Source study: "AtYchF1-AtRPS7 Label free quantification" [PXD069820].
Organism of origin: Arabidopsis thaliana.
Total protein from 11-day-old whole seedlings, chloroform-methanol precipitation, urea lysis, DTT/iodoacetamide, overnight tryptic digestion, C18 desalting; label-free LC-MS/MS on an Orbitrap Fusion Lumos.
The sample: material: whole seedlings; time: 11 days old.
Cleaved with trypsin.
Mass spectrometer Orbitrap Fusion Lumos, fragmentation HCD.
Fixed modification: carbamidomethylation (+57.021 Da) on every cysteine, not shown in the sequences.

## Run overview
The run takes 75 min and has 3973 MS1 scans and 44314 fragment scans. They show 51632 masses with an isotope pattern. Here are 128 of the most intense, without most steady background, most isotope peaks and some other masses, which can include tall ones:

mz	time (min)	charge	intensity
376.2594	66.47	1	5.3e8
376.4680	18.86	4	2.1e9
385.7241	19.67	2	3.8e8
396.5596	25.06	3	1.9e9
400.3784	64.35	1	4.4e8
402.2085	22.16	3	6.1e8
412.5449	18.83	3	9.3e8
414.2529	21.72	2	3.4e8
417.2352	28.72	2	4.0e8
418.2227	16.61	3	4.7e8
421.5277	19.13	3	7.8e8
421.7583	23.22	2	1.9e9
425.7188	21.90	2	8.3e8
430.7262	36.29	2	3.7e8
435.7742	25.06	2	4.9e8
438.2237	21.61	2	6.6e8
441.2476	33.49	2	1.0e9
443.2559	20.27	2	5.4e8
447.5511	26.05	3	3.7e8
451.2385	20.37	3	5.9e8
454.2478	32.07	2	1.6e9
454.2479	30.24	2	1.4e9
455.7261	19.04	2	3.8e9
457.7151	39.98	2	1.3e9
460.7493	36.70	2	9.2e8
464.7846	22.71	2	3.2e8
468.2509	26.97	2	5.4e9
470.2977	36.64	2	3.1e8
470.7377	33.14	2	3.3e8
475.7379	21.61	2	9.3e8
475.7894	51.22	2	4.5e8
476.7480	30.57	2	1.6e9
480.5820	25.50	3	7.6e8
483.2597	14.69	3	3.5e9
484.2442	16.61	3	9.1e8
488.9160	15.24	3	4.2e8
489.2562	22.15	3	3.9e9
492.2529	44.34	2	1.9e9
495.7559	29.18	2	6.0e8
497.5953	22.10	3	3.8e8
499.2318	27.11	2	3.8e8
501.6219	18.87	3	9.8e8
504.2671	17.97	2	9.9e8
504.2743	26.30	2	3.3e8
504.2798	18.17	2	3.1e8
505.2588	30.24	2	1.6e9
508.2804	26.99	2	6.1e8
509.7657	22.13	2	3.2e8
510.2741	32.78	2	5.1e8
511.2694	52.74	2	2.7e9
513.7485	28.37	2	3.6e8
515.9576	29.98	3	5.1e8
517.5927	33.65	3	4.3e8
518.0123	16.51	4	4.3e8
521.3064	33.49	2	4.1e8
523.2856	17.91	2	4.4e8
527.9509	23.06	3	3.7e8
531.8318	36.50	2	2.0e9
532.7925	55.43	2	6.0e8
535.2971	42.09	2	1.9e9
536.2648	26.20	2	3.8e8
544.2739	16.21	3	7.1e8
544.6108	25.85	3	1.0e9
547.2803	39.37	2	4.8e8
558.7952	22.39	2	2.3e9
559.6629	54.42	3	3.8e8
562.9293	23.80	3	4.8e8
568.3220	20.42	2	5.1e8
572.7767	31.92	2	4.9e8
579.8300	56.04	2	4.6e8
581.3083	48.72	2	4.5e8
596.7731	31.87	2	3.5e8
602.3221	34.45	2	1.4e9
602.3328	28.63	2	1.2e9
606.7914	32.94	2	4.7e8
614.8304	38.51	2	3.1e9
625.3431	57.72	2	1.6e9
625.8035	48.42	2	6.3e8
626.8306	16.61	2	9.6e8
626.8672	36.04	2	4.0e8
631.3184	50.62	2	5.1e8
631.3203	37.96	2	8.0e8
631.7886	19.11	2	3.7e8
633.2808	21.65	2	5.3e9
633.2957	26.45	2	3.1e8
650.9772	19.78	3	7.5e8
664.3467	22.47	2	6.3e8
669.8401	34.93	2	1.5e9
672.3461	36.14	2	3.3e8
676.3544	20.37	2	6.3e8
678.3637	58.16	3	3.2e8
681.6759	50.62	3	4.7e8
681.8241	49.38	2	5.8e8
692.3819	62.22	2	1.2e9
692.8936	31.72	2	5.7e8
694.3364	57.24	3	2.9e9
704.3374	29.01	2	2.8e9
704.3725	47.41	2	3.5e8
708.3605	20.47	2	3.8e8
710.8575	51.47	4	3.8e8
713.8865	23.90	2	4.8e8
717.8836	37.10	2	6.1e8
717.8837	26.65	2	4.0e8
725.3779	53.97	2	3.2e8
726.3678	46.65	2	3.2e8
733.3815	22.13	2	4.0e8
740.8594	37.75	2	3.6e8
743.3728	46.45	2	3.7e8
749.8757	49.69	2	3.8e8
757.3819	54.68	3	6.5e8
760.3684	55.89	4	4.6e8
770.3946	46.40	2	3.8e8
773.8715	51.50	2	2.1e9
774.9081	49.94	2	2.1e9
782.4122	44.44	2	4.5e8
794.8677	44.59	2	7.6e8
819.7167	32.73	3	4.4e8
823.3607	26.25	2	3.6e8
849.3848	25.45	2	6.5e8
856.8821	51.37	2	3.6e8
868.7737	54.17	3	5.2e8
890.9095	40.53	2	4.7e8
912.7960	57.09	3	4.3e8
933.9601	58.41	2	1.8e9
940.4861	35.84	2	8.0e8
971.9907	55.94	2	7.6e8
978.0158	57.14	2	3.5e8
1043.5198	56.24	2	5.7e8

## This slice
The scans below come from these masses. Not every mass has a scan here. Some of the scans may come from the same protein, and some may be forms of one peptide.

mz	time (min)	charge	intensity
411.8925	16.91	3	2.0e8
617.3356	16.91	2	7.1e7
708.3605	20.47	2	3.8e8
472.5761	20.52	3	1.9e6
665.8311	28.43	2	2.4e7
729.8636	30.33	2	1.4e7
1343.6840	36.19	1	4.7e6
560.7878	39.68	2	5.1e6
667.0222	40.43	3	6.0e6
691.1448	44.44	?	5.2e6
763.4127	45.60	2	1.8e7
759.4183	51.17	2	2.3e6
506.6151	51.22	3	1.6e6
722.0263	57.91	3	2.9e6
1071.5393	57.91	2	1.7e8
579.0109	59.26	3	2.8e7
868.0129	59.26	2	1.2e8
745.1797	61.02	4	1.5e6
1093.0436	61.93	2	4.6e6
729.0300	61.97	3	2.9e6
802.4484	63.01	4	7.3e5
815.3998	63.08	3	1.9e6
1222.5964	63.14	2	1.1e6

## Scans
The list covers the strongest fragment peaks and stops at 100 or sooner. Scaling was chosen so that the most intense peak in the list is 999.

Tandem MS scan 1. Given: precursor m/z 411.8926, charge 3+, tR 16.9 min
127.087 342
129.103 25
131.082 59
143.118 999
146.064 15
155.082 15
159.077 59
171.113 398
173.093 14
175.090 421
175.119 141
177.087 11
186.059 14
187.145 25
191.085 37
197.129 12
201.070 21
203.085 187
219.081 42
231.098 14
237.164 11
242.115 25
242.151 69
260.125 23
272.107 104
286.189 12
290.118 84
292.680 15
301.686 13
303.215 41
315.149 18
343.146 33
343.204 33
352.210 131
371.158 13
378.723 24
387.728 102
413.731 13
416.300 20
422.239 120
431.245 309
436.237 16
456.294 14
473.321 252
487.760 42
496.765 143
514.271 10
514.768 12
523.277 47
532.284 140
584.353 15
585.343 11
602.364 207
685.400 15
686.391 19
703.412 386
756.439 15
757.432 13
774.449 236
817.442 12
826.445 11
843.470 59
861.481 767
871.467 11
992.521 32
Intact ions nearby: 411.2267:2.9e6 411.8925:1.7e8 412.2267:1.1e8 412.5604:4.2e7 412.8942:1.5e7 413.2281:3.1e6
Fragment ions: 175.119 [y1 +R] | 303.215 [y2 +K] | 416.300 [y3 +L] | 473.321 [y4 +G] | 237.164 [y4++] | 602.364 [y5 +E] | 301.686 [y5++] | 703.412 [y6 +T] | 352.210 [y6++] | 774.449 [y7 +A] | 387.728 [y7++] | 861.481 [y8 +S] | 431.245 [y8++] | 992.521 [y9 +M] | 496.765 [y9++] | 532.284 [y10++ +A] | 171.113 [b2 +AV] | 242.151 [b3 +A] | 286.189 [y2-NH3] | 456.294 [y4-NH3] | 584.353 [y5-H2O] | 585.343 [y5-NH3] | 292.680 [y5-H2O++] | 685.400 [y6-H2O] | 686.391 [y6-NH3] | 343.204 [y6-H2O++] | 756.439 [y7-H2O] | 378.723 [y7-H2O++] | 843.470 [y8-H2O] | 422.239 [y8-H2O++] | 487.760 [y9-H2O++] | 523.277 [y10-H2O++] | 143.118 [a2] | 131.082 [int(SA-CO)] | 155.082 [int(AT-H2O)] | 159.077 [int(SA)] | 173.093 [int(AT)] | 175.090 [int(AM-CO)] | 191.085 [int(MS-CO)] | 201.070 [int(MS-H2O)] | 203.085 [int(AM)] | 219.081 [int(MS)] | 231.098 [int(TE)] | 242.115 [int(SAT-H2O)] | 260.125 [int(SAT)] | 272.107 [int(AMS-H2O)] | 290.118 [int(AMS)]
Likeliest peptide: AVAMSATEGLKR (very high, 99%)
Protein: ATP synthase subunit beta, chloroplastic (atpB, P19366)

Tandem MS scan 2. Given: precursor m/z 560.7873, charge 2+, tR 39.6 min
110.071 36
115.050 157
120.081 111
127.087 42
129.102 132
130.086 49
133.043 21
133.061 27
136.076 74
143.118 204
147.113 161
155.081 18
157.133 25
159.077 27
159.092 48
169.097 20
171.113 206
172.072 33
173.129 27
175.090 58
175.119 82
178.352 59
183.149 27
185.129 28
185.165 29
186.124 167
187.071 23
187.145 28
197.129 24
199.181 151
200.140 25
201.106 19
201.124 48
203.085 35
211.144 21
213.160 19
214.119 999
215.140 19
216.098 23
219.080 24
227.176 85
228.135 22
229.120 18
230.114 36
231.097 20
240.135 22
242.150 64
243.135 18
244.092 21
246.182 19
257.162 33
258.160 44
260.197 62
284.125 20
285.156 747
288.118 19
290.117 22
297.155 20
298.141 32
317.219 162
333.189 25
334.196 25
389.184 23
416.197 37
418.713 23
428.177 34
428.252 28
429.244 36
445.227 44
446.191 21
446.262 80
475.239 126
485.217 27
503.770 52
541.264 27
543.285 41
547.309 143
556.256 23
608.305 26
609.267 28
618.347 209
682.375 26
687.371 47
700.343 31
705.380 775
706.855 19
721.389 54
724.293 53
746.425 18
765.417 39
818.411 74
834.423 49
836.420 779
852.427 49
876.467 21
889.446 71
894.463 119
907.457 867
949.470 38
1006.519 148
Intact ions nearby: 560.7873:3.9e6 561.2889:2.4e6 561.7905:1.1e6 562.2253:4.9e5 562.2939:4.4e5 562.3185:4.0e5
Fragment ions: 147.113 [y1 +K] | 260.197 [y2 +L] | 317.219 [y3 +G] | 446.262 [y4 +E] | 547.309 [y5 +T] | 618.347 [y6 +A] | 705.380 [y7 +S] | 836.420 [y8 +M] | 418.713 [y8++] | 907.457 [y9 +A] | 1006.519 [y10 +V] | 503.770 [y10++] | 115.050 [b1 +[Carbamyl]-A] | 214.119 [b2 +V] | 285.156 [b3 +A] | 416.197 [b4 +M] | 129.102 [y1-H2O] | 130.086 [y1-NH3] | 428.252 [y4-H2O] | 687.371 [y7-H2O] | 818.411 [y8-H2O] | 889.446 [y9-H2O] | 445.227 [y9-H2O++] | 485.217 [b5-H2O] | 556.256 [b6-H2O] | 186.124 [a2] | 257.162 [a3] | 143.118 [int(VA-CO)] | 159.077 [int(SA)] | 171.113 [int(VA)] | 175.090 [int(AM-CO)] | 187.071 [int(EG)] | 203.085 [int(AM)] | 219.080 [int(MS)] | 231.097 [int(TE)] | 288.118 [int(TEG)] | 290.117 [int(AMS)] | 389.184 [int(VAMS)]
Likeliest peptide: [Carbamyl]-AVAMSATEGLK (high, 90%)
Protein: ATP synthase subunit beta, chloroplastic (atpB, P19366)

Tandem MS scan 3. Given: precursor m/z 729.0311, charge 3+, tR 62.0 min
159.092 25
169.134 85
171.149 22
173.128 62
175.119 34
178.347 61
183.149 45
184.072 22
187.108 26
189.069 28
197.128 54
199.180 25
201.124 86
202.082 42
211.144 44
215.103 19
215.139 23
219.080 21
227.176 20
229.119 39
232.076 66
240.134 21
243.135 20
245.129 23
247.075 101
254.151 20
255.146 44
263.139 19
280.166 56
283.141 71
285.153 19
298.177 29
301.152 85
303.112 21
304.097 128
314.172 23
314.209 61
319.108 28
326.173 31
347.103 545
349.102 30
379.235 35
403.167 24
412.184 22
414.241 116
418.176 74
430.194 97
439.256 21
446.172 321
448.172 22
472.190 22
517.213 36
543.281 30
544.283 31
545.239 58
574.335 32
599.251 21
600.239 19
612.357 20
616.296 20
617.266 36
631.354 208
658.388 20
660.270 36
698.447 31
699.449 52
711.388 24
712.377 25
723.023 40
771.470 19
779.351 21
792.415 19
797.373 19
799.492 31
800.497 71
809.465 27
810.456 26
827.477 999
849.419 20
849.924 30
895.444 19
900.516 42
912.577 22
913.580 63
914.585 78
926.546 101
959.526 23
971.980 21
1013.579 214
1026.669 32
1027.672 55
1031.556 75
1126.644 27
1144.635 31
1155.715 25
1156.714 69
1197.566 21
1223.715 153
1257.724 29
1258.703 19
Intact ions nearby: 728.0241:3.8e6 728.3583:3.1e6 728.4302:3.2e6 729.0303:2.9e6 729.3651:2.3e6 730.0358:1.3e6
Fragment ions: 175.119 [y1 +R] | 574.335 [y6] | 631.354 [y7 +G] | 827.477 [y9 +PV] | 414.241 [y9++] | 926.546 [y10 +V] | 1013.579 [y11 +S] | 1223.715 [y13 +PL] | 612.357 [y13++] | 232.076 [b2 +[Carbamyl]-GM] | 347.103 [b3 +D] | 446.172 [b4 +V] | 545.239 [b5 +V] | 660.270 [b6 +D] | 809.465 [y9-H2O] | 810.456 [y9-NH3] | 319.108 [a3] | 418.176 [a4] | 723.023 [p-H2O+++] | 169.134 [int(VP-CO)] | 173.128 [int(LS-CO)] | 183.149 [int(PL-CO)] | 187.108 [int(SV)] | 189.069 [int(MG)] | 197.128 [int(VP)] | 201.124 [int(LS)] | 211.144 [int(PL)] | 215.103 [int(DV)] | 215.139 [int(TL)] | 219.080 [int(MD-CO)] | 247.075 [int(MD)] | 254.151 [int(PVG)] | 280.166 [int(PLS-H2O)] | 298.177 [int(PLS)] | 303.112 [int(MGN)] | 304.097 [int(DMG)] | 314.172 [int(DVV)] | 403.167 [int(VDMG)]
Likeliest peptide: [Carbamyl]-GMDVVDMGNPLSVPVGGATLGR (high, 90%)
Protein: ATP synthase subunit beta, chloroplastic (atpB, P19366)

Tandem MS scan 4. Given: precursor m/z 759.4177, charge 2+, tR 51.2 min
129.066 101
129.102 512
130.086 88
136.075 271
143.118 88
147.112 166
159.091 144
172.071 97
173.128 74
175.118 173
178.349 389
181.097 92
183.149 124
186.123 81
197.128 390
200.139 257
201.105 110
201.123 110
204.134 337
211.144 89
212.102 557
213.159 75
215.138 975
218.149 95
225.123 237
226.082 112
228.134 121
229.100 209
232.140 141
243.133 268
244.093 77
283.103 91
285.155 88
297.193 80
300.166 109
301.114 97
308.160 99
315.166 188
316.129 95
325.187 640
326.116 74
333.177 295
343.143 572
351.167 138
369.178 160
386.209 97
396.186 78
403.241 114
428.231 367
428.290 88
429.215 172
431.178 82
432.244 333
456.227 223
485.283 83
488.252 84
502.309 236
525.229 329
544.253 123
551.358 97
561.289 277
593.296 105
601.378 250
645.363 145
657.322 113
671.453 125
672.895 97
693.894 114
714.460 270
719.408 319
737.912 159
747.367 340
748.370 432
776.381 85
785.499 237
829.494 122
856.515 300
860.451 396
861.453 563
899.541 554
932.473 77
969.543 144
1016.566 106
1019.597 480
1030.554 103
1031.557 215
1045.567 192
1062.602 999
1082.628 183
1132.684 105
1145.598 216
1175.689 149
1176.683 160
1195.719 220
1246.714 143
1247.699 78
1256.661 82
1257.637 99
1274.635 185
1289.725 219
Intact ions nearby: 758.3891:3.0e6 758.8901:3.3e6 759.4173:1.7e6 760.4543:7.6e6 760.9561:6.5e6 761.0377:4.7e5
Fragment ions: 175.118 [y1 +R] | 232.140 [y2 +G] | 403.241 [y3 +K[Carbamyl]] | 502.309 [y4 +V] | 601.378 [y5 +V] | 714.460 [y6 +L] | 785.499 [y7 +A] | 899.541 [y8 +N] | 1062.602 [y9 +Y] | 1175.689 [y10 +I] | 1289.725 [y11 +N] | 645.363 [y11++] | 693.894 [y12++ +P] | 229.100 [b2 +MP] | 343.143 [b3 +N] | 456.227 [b4 +I] | 485.283 [y4-NH3] | 326.116 [b3-NH3] | 201.105 [a2] | 428.231 [a4] | 325.187 [int(PNI)] | 488.252 [int(PNIY)] | 136.075 [immonium Y] | 1176.683 [y10 isotope]
Likeliest peptide: MPNIYNALVVK[Carbamyl]GR (high, 90%)
Protein: ATP synthase subunit beta, chloroplastic (atpB, P19366)

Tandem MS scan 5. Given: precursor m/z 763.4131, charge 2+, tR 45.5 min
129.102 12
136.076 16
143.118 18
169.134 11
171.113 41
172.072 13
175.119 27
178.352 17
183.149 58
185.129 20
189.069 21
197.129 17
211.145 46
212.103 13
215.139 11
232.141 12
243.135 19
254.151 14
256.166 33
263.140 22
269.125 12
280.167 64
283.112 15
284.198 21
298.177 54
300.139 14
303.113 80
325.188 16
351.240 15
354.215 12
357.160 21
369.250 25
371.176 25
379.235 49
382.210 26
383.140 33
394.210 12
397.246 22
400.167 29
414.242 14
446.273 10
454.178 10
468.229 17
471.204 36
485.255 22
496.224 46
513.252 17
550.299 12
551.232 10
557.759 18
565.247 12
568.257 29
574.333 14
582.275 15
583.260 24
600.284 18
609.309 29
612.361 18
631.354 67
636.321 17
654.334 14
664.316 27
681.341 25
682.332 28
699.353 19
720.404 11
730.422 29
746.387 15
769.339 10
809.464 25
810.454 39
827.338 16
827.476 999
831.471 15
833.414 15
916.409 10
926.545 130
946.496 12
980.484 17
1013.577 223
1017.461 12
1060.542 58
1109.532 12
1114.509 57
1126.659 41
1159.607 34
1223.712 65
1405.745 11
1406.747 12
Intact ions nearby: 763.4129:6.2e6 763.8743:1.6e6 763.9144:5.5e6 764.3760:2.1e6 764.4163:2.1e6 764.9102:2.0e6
Relative to scan 3, this peptide measures about 659.26 Da lighter. The peaks in common include scan 3's y6, y7, y9, y9++, y10, y11, y13 and y13++.
Fragment ions: 175.119 [y1 +R] | 232.141 [y2 +G] | 446.273 [y4 +TL] | 574.333 [y6 +GA] | 631.354 [y7 +G] | 730.422 [y8 +V] | 827.476 [y9 +P] | 414.242 [y9++] | 926.545 [y10 +V] | 1013.577 [y11 +S] | 1126.659 [y12 +L] | 1223.712 [y13 +P] | 612.361 [y13++] | 189.069 [b2 +MG] | 303.113 [b3 +N] | 400.167 [b4 +P] | 513.252 [b5 +L] | 600.284 [b6 +S] | 699.353 [b7 +V] | 809.464 [y9-H2O] | 810.454 [y9-NH3] | 383.140 [b4-NH3] | 496.224 [b5-NH3] | 582.275 [b6-H2O] | 583.260 [b6-NH3] | 681.341 [b7-H2O] | 485.255 [a5] | 143.118 [int(LG-CO)] | 169.134 [int(VP-CO)] | 171.113 [int(LG)] | 172.072 [int(GN)] | 183.149 [int(PL-CO)] | 197.129 [int(VP)] | 211.145 [int(PL)] | 212.103 [int(NP)] | 215.139 [int(TL)] | 254.151 [int(PVG)] | 269.125 [int(GNP)] | 280.167 [int(PLS-H2O)] | 298.177 [int(PLS)] | 325.188 [int(NPL)] | 382.210 [int(GNPL)] | 397.246 [int(PLSV)]
Likeliest peptide: MGNPLSVPVGGATLGR (very high, 99%)
Protein: ATP synthase subunit beta, chloroplastic (atpB, P19366)

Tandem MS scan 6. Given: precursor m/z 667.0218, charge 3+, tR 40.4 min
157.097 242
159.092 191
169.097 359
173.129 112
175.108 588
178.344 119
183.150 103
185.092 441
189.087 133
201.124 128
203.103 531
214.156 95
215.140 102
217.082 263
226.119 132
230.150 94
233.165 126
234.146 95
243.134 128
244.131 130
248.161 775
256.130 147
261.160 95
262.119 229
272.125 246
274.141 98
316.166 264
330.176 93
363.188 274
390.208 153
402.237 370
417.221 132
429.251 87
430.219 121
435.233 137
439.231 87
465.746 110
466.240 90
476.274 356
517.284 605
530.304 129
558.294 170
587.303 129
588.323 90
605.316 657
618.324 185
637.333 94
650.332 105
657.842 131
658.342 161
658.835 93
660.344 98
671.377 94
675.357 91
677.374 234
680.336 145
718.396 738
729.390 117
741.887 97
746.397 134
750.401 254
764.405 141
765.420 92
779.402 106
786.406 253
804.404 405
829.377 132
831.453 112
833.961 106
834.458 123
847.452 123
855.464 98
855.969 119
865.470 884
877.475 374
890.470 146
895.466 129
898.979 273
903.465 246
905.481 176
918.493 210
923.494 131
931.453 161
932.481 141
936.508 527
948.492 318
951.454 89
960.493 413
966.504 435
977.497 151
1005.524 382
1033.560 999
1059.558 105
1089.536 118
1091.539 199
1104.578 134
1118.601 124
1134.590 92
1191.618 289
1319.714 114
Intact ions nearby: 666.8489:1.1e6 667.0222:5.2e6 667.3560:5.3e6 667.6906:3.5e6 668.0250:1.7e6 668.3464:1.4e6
Fragment ions: none
Likeliest peptide: not identified

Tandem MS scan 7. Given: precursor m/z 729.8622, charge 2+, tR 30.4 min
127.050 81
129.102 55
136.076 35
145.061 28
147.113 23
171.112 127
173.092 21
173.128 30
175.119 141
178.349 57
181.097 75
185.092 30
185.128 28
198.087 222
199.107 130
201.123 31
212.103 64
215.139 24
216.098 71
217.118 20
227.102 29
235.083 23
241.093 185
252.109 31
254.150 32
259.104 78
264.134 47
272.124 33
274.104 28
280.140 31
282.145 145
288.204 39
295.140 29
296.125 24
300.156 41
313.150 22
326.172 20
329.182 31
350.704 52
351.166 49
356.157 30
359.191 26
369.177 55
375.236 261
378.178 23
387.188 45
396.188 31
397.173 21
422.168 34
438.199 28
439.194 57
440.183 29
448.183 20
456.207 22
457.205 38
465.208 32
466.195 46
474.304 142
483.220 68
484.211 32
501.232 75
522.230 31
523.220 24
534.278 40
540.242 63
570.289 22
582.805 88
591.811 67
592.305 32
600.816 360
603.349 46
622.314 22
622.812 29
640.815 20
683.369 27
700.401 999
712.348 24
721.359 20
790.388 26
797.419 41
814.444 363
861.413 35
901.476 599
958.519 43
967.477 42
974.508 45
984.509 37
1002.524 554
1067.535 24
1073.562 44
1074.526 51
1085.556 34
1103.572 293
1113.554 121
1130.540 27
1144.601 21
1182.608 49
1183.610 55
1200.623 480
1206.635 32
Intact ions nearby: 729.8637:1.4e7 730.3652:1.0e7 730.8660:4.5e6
Fragment ions: 175.119 [y1 +R] | 288.204 [y2 +I] | 375.236 [y3 +S] | 474.304 [y4 +V] | 603.349 [y5 +E] | 700.401 [y6 +P] | 350.704 [y6++] | 814.444 [y7 +N] | 901.476 [y8 +S] | 1002.524 [y9 +T] | 1103.572 [y10 +T] | 1200.623 [y11 +P] | 600.816 [y11++] | 145.061 [b1 +[Carbamyl]-T] | 259.104 [b2 +N] | 356.157 [b3 +P] | 457.205 [b4 +T] | 683.369 [y6-NH3] | 797.419 [y7-NH3] | 984.509 [y9-H2O] | 1085.556 [y10-H2O] | 1182.608 [y11-H2O] | 591.811 [y11-H2O++] | 592.305 [y11-NH3++] | 241.093 [b2-H2O] | 439.194 [b4-H2O] | 440.183 [b4-NH3] | 540.242 [b5-H2O] | 171.112 [int(PT-CO)] | 173.128 [int(SI-CO)] | 181.097 [int(PT-H2O)] | 199.107 [int(PT)] | 201.123 [int(SI)] | 212.103 [int(NP)] | 227.102 [int(PE)] | 282.145 [int(PTT-H2O)] | 295.140 [int(NPT-H2O)] | 300.156 [int(PTT)] | 313.150 [int(NPT)] | 326.172 [int(PEV)] | 387.188 [int(PTTS)] | 501.232 [int(PTTSN)] | 1183.610 [y11-H2O isotope]
Likeliest peptide: [Carbamyl]-TNPTTSNPEVSIR (high, 85%)
Protein: ATP synthase subunit beta, chloroplastic (atpB, P19366)

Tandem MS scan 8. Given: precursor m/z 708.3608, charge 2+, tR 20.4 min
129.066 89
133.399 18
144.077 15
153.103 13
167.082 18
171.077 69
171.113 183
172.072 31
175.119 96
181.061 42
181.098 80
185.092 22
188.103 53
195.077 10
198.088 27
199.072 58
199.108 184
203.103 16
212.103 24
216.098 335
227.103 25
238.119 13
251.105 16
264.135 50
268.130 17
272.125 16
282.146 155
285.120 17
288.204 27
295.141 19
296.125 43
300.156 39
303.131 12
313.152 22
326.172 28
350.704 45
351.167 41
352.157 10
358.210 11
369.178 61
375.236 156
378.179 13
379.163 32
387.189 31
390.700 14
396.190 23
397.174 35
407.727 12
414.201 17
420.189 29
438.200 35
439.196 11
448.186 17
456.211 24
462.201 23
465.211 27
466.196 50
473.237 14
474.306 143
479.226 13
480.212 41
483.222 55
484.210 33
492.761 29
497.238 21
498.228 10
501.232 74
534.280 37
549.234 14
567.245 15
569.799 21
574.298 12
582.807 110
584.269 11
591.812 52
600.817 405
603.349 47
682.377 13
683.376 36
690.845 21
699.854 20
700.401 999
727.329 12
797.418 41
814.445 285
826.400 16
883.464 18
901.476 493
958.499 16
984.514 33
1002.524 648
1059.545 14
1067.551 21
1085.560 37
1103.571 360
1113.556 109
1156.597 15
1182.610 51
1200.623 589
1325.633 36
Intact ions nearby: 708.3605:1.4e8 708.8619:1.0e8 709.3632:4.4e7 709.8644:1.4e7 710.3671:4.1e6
Relative to scan 7, the neutral mass is about 43.00 Da lighter. The peaks in common include scan 7's y6, y6++, y7, y8, y9, y10, y11 and y11++. Shifted by that mass: scan 7's b2 to 216.098, b3 to 313.152, b4 to 414.201.
Fragment ions: 175.119 [y1 +R] | 288.204 [y2 +I] | 375.236 [y3 +S] | 474.306 [y4 +V] | 603.349 [y5 +E] | 700.401 [y6 +P] | 350.704 [y6++] | 814.445 [y7 +N] | 407.727 [y7++] | 901.476 [y8 +S] | 1002.524 [y9 +T] | 1103.571 [y10 +T] | 1200.623 [y11 +P] | 600.817 [y11++] | 216.098 [b2 +TN] | 313.152 [b3 +P] | 414.201 [b4 +T] | 358.210 [y3-NH3] | 683.376 [y6-NH3] | 797.418 [y7-NH3] | 883.464 [y8-H2O] | 984.514 [y9-H2O] | 492.761 [y9-H2O++] | 1085.560 [y10-H2O] | 1182.610 [y11-H2O] | 591.812 [y11-H2O++] | 198.088 [b2-H2O] | 199.072 [b2-NH3] | 295.141 [b3-H2O] | 296.125 [b3-NH3] | 396.190 [b4-H2O] | 397.174 [b4-NH3] | 497.238 [b5-H2O] | 584.269 [b6-H2O] | 188.103 [a2] | 699.854 [p-NH3++] | 171.113 [int(PT-CO)] | 181.098 [int(PT-H2O)] | 185.092 [int(TT-H2O)] | 199.108 [int(PT)] | 203.103 [int(TT)] | 212.103 [int(NP)] | 227.103 [int(PE)] | 282.146 [int(PTT-H2O)] | 285.120 [int(TSN-H2O)] | 300.156 [int(PTT)] | 303.131 [int(TSN)] | 326.172 [int(PEV)] | 387.189 [int(PTTS)] | 501.232 [int(PTTSN)]
Likeliest peptide: TNPTTSNPEVSIR (very high, 99%)
Protein: ATP synthase subunit beta, chloroplastic (atpB, P19366)

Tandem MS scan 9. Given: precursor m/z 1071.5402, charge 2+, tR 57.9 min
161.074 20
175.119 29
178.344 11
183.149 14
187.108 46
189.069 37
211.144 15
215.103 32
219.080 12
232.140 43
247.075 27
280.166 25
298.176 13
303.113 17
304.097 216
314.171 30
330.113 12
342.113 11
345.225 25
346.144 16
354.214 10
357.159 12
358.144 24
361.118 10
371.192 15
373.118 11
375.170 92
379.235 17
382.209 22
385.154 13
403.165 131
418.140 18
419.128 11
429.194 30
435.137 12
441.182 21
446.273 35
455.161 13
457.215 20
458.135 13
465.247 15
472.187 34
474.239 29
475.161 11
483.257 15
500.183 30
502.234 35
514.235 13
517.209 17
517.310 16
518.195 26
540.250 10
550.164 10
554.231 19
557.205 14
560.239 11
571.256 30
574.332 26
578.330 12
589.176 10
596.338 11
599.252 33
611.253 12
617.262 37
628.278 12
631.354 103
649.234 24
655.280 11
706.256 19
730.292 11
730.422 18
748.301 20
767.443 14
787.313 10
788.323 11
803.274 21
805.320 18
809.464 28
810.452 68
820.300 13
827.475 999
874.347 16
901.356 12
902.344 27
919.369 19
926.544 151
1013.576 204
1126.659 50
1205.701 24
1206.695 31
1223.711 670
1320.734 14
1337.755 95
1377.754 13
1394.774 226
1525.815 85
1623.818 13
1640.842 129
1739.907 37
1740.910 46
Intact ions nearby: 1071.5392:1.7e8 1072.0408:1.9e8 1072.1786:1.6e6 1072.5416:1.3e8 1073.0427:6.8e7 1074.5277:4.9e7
Relative to scan 3, this peptide measures about 43.01 Da lighter. Recurring here: scan 3's y1, y6, y7, y9, y10, y11 and y13. Shifted by that mass: scan 3's b2 to 189.069, b3 to 304.097, b4 to 403.165, b5 to 502.234, b6 to 617.262.
Fragment ions: 175.119 [y1 +R] | 232.140 [y2 +G] | 345.225 [y3 +L] | 446.273 [y4 +T] | 517.310 [y5 +A] | 574.332 [y6 +G] | 631.354 [y7 +G] | 730.422 [y8 +V] | 827.475 [y9 +P] | 926.544 [y10 +V] | 1013.576 [y11 +S] | 1126.659 [y12 +L] | 1223.711 [y13 +P] | 1337.755 [y14 +N] | 1394.774 [y15 +G] | 1525.815 [y16 +M] | 1640.842 [y17 +D] | 1739.907 [y18 +V] | 189.069 [b2 +GM] | 304.097 [b3 +D] | 403.165 [b4 +V] | 502.234 [b5 +V] | 617.262 [b6 +D] | 748.301 [b7 +M] | 805.320 [b8 +G] | 919.369 [b9 +N] | 809.464 [y9-H2O] | 810.452 [y9-NH3] | 1205.701 [y13-H2O] | 1206.695 [y13-NH3] | 1320.734 [y14-NH3] | 1377.754 [y15-NH3] | 1623.818 [y17-NH3] | 385.154 [b4-H2O] | 599.252 [b6-H2O] | 730.292 [b7-H2O] | 787.313 [b8-H2O] | 901.356 [b9-H2O] | 902.344 [b9-NH3] | 161.074 [a2] | 375.170 [a4] | 474.239 [a5] | 183.149 [int(PL-CO)] | 187.108 [int(SV)] | 211.144 [int(PL)] | 215.103 [int(DV)] | 219.080 [int(MD-CO)] | 247.075 [int(MD)] | 280.166 [int(PLS-H2O)] | 298.176 [int(PLS)] | 303.113 [int(MGN)] | 314.171 [int(DVV)] | 346.144 [int(MDV)] | 382.209 [int(GNPL)] | 418.140 [int(DMGN)] | 483.257 [int(PVGGAT)] | 1740.910 [y18 isotope]
Likeliest peptide: GMDVVDMGNPLSVPVGGATLGR (very high, 99%)
Protein: ATP synthase subunit beta, chloroplastic (atpB, P19366)

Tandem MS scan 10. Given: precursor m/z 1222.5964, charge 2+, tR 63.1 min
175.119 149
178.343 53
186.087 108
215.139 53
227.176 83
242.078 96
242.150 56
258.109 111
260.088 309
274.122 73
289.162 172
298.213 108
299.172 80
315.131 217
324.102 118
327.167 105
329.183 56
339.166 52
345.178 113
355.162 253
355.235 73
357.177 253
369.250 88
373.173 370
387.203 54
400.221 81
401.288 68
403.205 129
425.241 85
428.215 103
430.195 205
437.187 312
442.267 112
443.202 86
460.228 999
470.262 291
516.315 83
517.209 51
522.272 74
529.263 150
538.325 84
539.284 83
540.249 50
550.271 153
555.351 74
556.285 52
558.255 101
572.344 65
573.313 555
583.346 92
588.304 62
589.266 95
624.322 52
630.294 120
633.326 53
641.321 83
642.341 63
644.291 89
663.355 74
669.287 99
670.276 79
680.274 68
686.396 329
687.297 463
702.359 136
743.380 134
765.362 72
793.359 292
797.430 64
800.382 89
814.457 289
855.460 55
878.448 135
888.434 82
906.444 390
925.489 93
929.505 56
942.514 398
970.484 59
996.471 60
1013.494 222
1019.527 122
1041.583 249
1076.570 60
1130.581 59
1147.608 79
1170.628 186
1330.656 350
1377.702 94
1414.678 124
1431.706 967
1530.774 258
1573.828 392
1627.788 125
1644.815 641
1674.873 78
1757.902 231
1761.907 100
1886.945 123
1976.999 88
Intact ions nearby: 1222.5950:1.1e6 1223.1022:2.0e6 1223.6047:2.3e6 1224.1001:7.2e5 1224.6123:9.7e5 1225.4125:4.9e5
Fragment ions: 175.119 [y1 +R] | 289.162 [y2 +N] | 403.205 [y3 +N] | 460.228 [y4 +G] | 573.313 [y5 +L] | 686.396 [y6 +L] | 814.457 [y7 +Q] | 942.514 [y8 +Q] | 1041.583 [y9 +V] | 1170.628 [y10 +E] | 1330.656 [y11 +C] | 1431.706 [y12 +T] | 1530.774 [y13 +V] | 1644.815 [y14 +N] | 1757.902 [y15 +I] | 1886.945 [y16 +E] | 260.088 [b2 +[Carbamyl]-DT] | 373.173 [b3 +L] | 430.195 [b4 +G] | 558.255 [b5 +Q] | 687.297 [b6 +E] | 800.382 [b7 +I] | 1013.494 [b9 +NV] | 443.202 [y4-NH3] | 556.285 [y5-NH3] | 797.430 [y7-NH3] | 925.489 [y8-NH3] | 1414.678 [y12-NH3] | 1627.788 [y14-NH3] | 242.078 [b2-H2O] | 355.162 [b3-H2O] | 669.287 [b6-H2O] | 670.276 [b6-NH3] | 996.471 [b9-NH3] | 345.178 [a3] | 186.087 [int(GQ)] | 215.139 [int(TL)] | 227.176 [int(LL)] | 242.150 [int(QL)] | 258.109 [int(QE)] | 299.172 [int(LGQ)] | 315.131 [int(GQE)] | 339.166 [int(EIN-H2O)] | 355.235 [int(QLL)] | 357.177 [int(EIN)] | 400.221 [int(TLGQ)] | 428.215 [int(LGQE)] | 517.209 [int(CEVQ)]
Likeliest peptide: [Carbamyl]-DTLGQEINVTCEVQQLLGNNR (moderate, 70%)
Protein: ATP synthase subunit beta, chloroplastic (atpB, P19366), if the peptide is right

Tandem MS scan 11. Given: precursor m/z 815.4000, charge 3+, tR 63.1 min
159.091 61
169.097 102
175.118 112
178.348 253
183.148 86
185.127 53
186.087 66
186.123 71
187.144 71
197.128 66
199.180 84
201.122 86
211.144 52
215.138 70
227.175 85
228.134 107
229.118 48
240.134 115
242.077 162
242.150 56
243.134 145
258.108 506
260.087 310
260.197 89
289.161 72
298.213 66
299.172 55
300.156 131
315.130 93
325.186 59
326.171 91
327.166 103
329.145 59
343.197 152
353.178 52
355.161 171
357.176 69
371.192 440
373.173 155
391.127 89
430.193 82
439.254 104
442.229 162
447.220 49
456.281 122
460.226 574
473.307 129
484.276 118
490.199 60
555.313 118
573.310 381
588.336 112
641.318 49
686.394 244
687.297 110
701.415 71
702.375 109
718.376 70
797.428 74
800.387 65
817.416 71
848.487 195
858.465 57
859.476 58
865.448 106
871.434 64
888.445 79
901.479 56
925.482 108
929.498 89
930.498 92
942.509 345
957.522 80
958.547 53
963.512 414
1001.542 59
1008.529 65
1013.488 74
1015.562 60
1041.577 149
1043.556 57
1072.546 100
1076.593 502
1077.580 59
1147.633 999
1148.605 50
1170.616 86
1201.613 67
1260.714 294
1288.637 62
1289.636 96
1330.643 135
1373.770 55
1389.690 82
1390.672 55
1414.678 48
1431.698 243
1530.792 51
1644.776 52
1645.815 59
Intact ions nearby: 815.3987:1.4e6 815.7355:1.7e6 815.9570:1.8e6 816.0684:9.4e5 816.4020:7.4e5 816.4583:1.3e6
Fragment ions: 175.118 [y1 +R] | 289.161 [y2 +N] | 460.226 [y4 +GN] | 573.310 [y5 +L] | 686.394 [y6 +L] | 942.509 [y8 +QQ] | 1041.577 [y9 +V] | 1170.616 [y10 +E] | 1330.643 [y11 +C] | 1431.698 [y12 +T] | 260.087 [b2 +[Carbamyl]-DT] | 373.173 [b3 +L] | 430.193 [b4 +G] | 687.297 [b6 +QE] | 1013.488 [b9 +INV] | 797.428 [y7-NH3] | 925.482 [y8-NH3] | 1414.678 [y12-NH3] | 242.077 [b2-H2O] | 355.161 [b3-H2O] | 299.172 [int(LGQ)] | 315.130 [int(GQE)] | 357.176 [int(EIN)] | 371.192 [int(QEI)] | 391.127 [int(TCE)] | 490.199 [int(VTCE)]
Likeliest peptide: [Carbamyl]-DTLGQEINVTCEVQQLLGNNR (high, 85%)
Protein: ATP synthase subunit beta, chloroplastic (atpB, P19366)

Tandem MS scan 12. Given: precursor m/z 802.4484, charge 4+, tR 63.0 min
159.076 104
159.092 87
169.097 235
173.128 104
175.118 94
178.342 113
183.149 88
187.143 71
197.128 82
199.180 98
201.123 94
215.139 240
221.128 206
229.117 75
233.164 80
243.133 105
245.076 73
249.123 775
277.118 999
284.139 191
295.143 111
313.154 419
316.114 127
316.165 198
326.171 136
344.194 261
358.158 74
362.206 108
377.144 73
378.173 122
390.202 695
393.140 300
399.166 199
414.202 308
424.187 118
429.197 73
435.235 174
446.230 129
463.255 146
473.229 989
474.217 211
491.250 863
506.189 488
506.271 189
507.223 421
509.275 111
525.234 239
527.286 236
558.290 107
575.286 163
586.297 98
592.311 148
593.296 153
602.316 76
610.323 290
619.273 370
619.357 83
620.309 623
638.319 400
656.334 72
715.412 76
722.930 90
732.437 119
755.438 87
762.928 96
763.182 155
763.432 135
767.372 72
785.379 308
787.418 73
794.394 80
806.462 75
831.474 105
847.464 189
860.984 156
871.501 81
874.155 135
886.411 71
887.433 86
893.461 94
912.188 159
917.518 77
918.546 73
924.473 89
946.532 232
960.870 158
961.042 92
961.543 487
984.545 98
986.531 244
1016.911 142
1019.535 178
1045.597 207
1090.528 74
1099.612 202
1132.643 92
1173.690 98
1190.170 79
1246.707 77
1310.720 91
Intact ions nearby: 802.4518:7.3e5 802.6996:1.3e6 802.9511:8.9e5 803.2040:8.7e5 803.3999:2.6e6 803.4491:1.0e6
Fragment ions: 175.118 [y1 +R] | 435.235 [y3 +PY] | 506.271 [y4 +A] | 619.357 [y5 +L] | 732.437 [y6 +L] | 847.464 [y7 +D] | 946.532 [y8 +V] | 1045.597 [y9 +V] | 1173.690 [y10 +K] | 722.930 [y13++ +TGI] | 860.984 [y15++ +FE] | 917.518 [y16++ +I] | 961.042 [y17++ +S] | 1310.720 [y23++] | 874.155 [y23+++] | 960.870 [y25+++ +FI] | 984.545 [y26+++ +A] | 1016.911 [y27+++ +P] | 762.928 [y27++++] | 159.076 [b2 +SA] | 715.412 [y6-NH3] | 763.182 [y27++++ isotope] | 763.432 [y27++++ 2nd isotope]
Likeliest peptide: SAPAFIELDTKLSIFETGIKVVDLLAPYR (high, 90%)
Protein: ATP synthase subunit beta, chloroplastic (atpB, P19366)

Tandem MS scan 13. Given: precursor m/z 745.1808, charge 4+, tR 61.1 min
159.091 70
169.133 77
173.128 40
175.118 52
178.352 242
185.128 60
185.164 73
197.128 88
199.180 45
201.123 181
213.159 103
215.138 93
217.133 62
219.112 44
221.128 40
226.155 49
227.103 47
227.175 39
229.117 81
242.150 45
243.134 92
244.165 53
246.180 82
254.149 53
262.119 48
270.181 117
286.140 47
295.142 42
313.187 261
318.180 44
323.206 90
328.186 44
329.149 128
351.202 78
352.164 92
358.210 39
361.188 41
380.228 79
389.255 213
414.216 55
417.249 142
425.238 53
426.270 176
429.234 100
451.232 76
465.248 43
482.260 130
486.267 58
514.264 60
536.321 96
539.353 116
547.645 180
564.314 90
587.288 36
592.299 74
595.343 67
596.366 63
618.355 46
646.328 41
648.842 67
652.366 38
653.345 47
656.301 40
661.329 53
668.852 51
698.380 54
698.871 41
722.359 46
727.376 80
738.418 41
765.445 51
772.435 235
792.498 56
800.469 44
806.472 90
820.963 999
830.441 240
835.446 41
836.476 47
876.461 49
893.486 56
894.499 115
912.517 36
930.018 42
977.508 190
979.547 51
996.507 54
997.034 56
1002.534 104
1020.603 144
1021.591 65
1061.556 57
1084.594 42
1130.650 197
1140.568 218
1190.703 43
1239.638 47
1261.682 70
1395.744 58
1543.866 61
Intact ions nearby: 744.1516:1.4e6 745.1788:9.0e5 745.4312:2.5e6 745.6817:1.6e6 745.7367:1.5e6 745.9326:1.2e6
Fragment ions: 246.180 [y2 +VK] | 173.128 [y3++ +V] | 806.472 [y7] | 1130.650 [y10 +PNI] | 1261.682 [y11 +M] | 1543.866 [y14 +PGK] | 772.435 [y14++] | 820.963 [y15++ +P] | 547.645 [y15+++] | 894.499 [y16++ +F] | 930.018 [y17++ +A] | 979.547 [y18++ +V] | 185.128 [b2 +IA] | 313.187 [b3 +Q] | 426.270 [b4 +I] | 539.353 [b5 +I] | 596.366 [b6 +G] | 792.498 [b8 +PV] | 1020.603 [b10 +LD] | 1190.703 [b12 +VA] | 1084.594 [y20-H2O++] | 254.149 [int(GPV)] | 286.140 [int(DVA)] | 318.180 [int(VAF)] | 328.186 [int(VLD)] | 380.228 [int(PPGK)] | 414.216 [int(PGKM)] | 425.238 [int(PVLD)] | 595.343 [int(PVLDVA)]
Likeliest peptide: IAQIIGPVLDVAFPPGKMPNIYNALVVK (very high, 99%)
Protein: ATP synthase subunit beta, chloroplastic (atpB, P19366)

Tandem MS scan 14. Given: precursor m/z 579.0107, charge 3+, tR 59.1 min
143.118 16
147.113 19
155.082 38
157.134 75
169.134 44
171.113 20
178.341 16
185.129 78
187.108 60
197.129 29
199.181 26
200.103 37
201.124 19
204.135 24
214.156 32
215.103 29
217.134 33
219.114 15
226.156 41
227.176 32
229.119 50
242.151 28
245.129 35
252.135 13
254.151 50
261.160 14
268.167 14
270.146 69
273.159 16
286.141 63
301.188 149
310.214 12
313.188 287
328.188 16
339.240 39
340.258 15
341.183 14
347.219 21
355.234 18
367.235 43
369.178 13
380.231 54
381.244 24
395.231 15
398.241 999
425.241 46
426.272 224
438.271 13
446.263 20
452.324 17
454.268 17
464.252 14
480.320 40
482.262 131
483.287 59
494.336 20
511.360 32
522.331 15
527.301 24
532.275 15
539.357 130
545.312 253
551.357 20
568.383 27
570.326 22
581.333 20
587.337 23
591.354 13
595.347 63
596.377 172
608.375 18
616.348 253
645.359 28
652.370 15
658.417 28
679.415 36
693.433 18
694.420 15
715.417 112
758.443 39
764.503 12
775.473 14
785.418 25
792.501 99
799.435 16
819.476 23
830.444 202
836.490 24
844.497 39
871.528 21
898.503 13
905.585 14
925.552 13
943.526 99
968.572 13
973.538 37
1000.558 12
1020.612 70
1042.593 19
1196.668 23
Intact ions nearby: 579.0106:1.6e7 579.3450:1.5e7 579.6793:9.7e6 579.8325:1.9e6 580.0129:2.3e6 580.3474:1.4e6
Relative to scan 13, this peptide measures about 1242.68 Da lighter. The peaks in common include scan 13's b2, b3, b4, b5, b6, b8 and b10. Shifted by that mass, divided by the ion's charge: scan 13's y14 to 301.188 (y3 here), y16++ to 273.159 (y5++ here).
Fragment ions: 147.113 [y1 +K] | 204.135 [y2 +G] | 301.188 [y3 +P] | 398.241 [y4 +P] | 545.312 [y5 +F] | 273.159 [y5++] | 616.348 [y6 +A] | 715.417 [y7 +V] | 830.444 [y8 +D] | 943.526 [y9 +L] | 1042.593 [y10 +V] | 570.326 [y11++ +P] | 1196.668 [y12 +G] | 185.129 [b2 +IA] | 313.188 [b3 +Q] | 426.272 [b4 +I] | 539.357 [b5 +I] | 596.377 [b6 +G] | 693.433 [b7 +P] | 792.501 [b8 +V] | 905.585 [b9 +L] | 1020.612 [b10 +D] | 187.108 [y2-NH3] | 380.231 [y4-H2O] | 522.331 [b5-NH3] | 775.473 [b8-NH3] | 157.134 [a2] | 511.360 [a5] | 568.383 [a6] | 764.503 [a8] | 143.118 [int(IG-CO)] | 155.082 [int(GP)] | 169.134 [int(PV-CO)] | 171.113 [int(IG)] | 197.129 [int(PV)] | 199.181 [int(II-CO)] | 200.103 [int(AQ)] | 201.124 [int(LD-CO)] | 214.156 [int(QI-CO)] | 215.103 [int(DV)] | 217.134 [int(FP-CO)] | 219.114 [int(AF)] | 227.176 [int(II)] | 229.119 [int(LD)] | 242.151 [int(QI)] | 245.129 [int(FP)] | 252.135 [int(PPG)] | 254.151 [int(GPV)] | 268.167 [int(IGP)] | 286.141 [int(DVA)] | 310.214 [int(PVL)] | 328.188 [int(VLD)] | 355.234 [int(QII)] | 367.235 [int(IGPV)] | 425.241 [int(PVLD)] | 595.347 [int(PVLDVA)]
Likeliest peptide: IAQIIGPVLDVAFPPGK (very high, 99%)
Protein: ATP synthase subunit beta, chloroplastic (atpB, P19366)

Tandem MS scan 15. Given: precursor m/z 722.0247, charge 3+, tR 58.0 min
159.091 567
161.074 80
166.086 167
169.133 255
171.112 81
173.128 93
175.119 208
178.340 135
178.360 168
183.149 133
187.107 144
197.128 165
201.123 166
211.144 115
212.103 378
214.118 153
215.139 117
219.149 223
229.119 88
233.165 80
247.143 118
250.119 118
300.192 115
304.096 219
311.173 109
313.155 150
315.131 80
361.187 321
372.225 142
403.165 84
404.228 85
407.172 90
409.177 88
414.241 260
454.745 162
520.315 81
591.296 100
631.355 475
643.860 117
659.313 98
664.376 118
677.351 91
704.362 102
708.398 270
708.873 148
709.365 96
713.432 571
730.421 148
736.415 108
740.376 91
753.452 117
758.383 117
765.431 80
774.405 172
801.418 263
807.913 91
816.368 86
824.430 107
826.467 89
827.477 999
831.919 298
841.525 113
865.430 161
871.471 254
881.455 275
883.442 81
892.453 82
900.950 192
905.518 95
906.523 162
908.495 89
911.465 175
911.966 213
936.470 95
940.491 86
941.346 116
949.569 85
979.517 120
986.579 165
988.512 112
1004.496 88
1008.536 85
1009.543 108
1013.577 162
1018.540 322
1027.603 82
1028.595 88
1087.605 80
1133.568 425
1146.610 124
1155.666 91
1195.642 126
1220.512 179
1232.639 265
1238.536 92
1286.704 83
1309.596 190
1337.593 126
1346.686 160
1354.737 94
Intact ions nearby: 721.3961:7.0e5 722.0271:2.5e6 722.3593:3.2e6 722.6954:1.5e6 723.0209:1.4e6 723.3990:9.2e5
Fragment ions: none
Likeliest peptide: no peptide assigned

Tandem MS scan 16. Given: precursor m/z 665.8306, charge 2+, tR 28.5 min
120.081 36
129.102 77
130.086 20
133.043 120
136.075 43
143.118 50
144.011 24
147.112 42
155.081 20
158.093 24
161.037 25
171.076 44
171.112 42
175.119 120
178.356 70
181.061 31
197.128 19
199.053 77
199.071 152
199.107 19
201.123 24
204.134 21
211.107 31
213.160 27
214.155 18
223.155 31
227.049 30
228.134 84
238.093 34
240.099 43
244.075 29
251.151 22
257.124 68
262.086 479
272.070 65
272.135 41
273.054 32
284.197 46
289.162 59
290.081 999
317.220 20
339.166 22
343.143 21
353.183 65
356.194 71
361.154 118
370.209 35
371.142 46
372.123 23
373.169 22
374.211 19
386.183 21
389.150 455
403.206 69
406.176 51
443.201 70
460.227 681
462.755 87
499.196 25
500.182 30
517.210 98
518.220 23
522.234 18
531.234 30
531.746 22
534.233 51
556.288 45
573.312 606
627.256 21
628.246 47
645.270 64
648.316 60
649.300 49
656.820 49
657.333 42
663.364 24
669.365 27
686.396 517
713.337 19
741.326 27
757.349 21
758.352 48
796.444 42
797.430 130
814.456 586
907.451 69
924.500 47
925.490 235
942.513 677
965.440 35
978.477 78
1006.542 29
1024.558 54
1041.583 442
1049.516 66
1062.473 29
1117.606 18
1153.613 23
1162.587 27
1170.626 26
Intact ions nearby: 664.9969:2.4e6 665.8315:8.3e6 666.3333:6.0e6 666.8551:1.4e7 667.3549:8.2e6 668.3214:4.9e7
Against scan 11, this peptide measures about 1113.53 Da lighter. Recurring here: scan 11's y1, y2, y4, y5, y6, y8, y9 and y10.
Fragment ions: 175.119 [y1 +R] | 289.162 [y2 +N] | 403.206 [y3 +N] | 460.227 [y4 +G] | 573.312 [y5 +L] | 686.396 [y6 +L] | 814.456 [y7 +Q] | 942.513 [y8 +Q] | 1041.583 [y9 +V] | 1170.626 [y10 +E] | 290.081 [b2 +CE] | 389.150 [b3 +V] | 517.210 [b4 +Q] | 645.270 [b5 +Q] | 758.352 [b6 +L] | 158.093 [y1-NH3] | 272.135 [y2-NH3] | 386.183 [y3-NH3] | 443.201 [y4-NH3] | 556.288 [y5-NH3] | 669.365 [y6-NH3] | 797.430 [y7-NH3] | 925.490 [y8-NH3] | 1024.558 [y9-NH3] | 272.070 [b2-H2O] | 371.142 [b3-H2O] | 499.196 [b4-H2O] | 500.182 [b4-NH3] | 627.256 [b5-H2O] | 628.246 [b5-NH3] | 741.326 [b6-NH3] | 133.043 [a1] | 262.086 [a2] | 361.154 [a3] | 656.820 [p-H2O++] | 143.118 [int(LG-CO)] | 171.112 [int(LG)] | 228.134 [int(VQ)] | 257.124 [int(QQ)] | 284.197 [int(LLG)] | 356.194 [int(VQQ)] | 370.209 [int(QQL)]
Likeliest peptide: CEVQQLLGNNR (very high, 99%)
Protein: ATP synthase subunit beta, chloroplastic (atpB, P19366)

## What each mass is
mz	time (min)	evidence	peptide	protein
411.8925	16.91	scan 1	AVAMSATEGLKR	atpB
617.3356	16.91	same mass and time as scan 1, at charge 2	AVAMSATEGLKR	atpB
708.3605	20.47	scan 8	TNPTTSNPEVSIR	atpB
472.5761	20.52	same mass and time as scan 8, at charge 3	TNPTTSNPEVSIR	atpB
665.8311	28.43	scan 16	CEVQQLLGNNR	atpB
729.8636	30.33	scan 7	[Carbamyl]-TNPTTSNPEVSIR	atpB
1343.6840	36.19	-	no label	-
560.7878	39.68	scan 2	[Carbamyl]-AVAMSATEGLK	atpB
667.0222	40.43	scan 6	no label	-
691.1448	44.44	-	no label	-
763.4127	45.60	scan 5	MGNPLSVPVGGATLGR	atpB
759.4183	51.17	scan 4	MPNIYNALVVK[Carbamyl]GR	atpB
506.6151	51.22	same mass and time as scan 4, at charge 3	MPNIYNALVVK[Carbamyl]GR	atpB
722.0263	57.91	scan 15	no label	-
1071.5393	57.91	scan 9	GMDVVDMGNPLSVPVGGATLGR	atpB
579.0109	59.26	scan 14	IAQIIGPVLDVAFPPGK	atpB
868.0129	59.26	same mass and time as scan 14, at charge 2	IAQIIGPVLDVAFPPGK	atpB
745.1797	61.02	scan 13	IAQIIGPVLDVAFPPGKMPNIYNALVVK	atpB
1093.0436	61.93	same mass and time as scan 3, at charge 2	[Carbamyl]-GMDVVDMGNPLSVPVGGATLGR	atpB
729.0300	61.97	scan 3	[Carbamyl]-GMDVVDMGNPLSVPVGGATLGR	atpB
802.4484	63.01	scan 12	SAPAFIELDTKLSIFETGIKVVDLLAPYR	atpB
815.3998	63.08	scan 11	[Carbamyl]-DTLGQEINVTCEVQQLLGNNR	atpB
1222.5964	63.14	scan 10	[Carbamyl]-DTLGQEINVTCEVQQLLGNNR (uncertain)	atpB, if the peptide is right

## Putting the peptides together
- Scans 1, 2, 3, 4, 5, 7, 8, 9, 11, 12, 13, 14 and 16: 11 peptides of ATP synthase subunit beta, chloroplastic (atpB, P19366). These scans cover residues 3-15, 23-73, 76-109 and 135-163 of its 498 residues. Scan 10 may belong here too.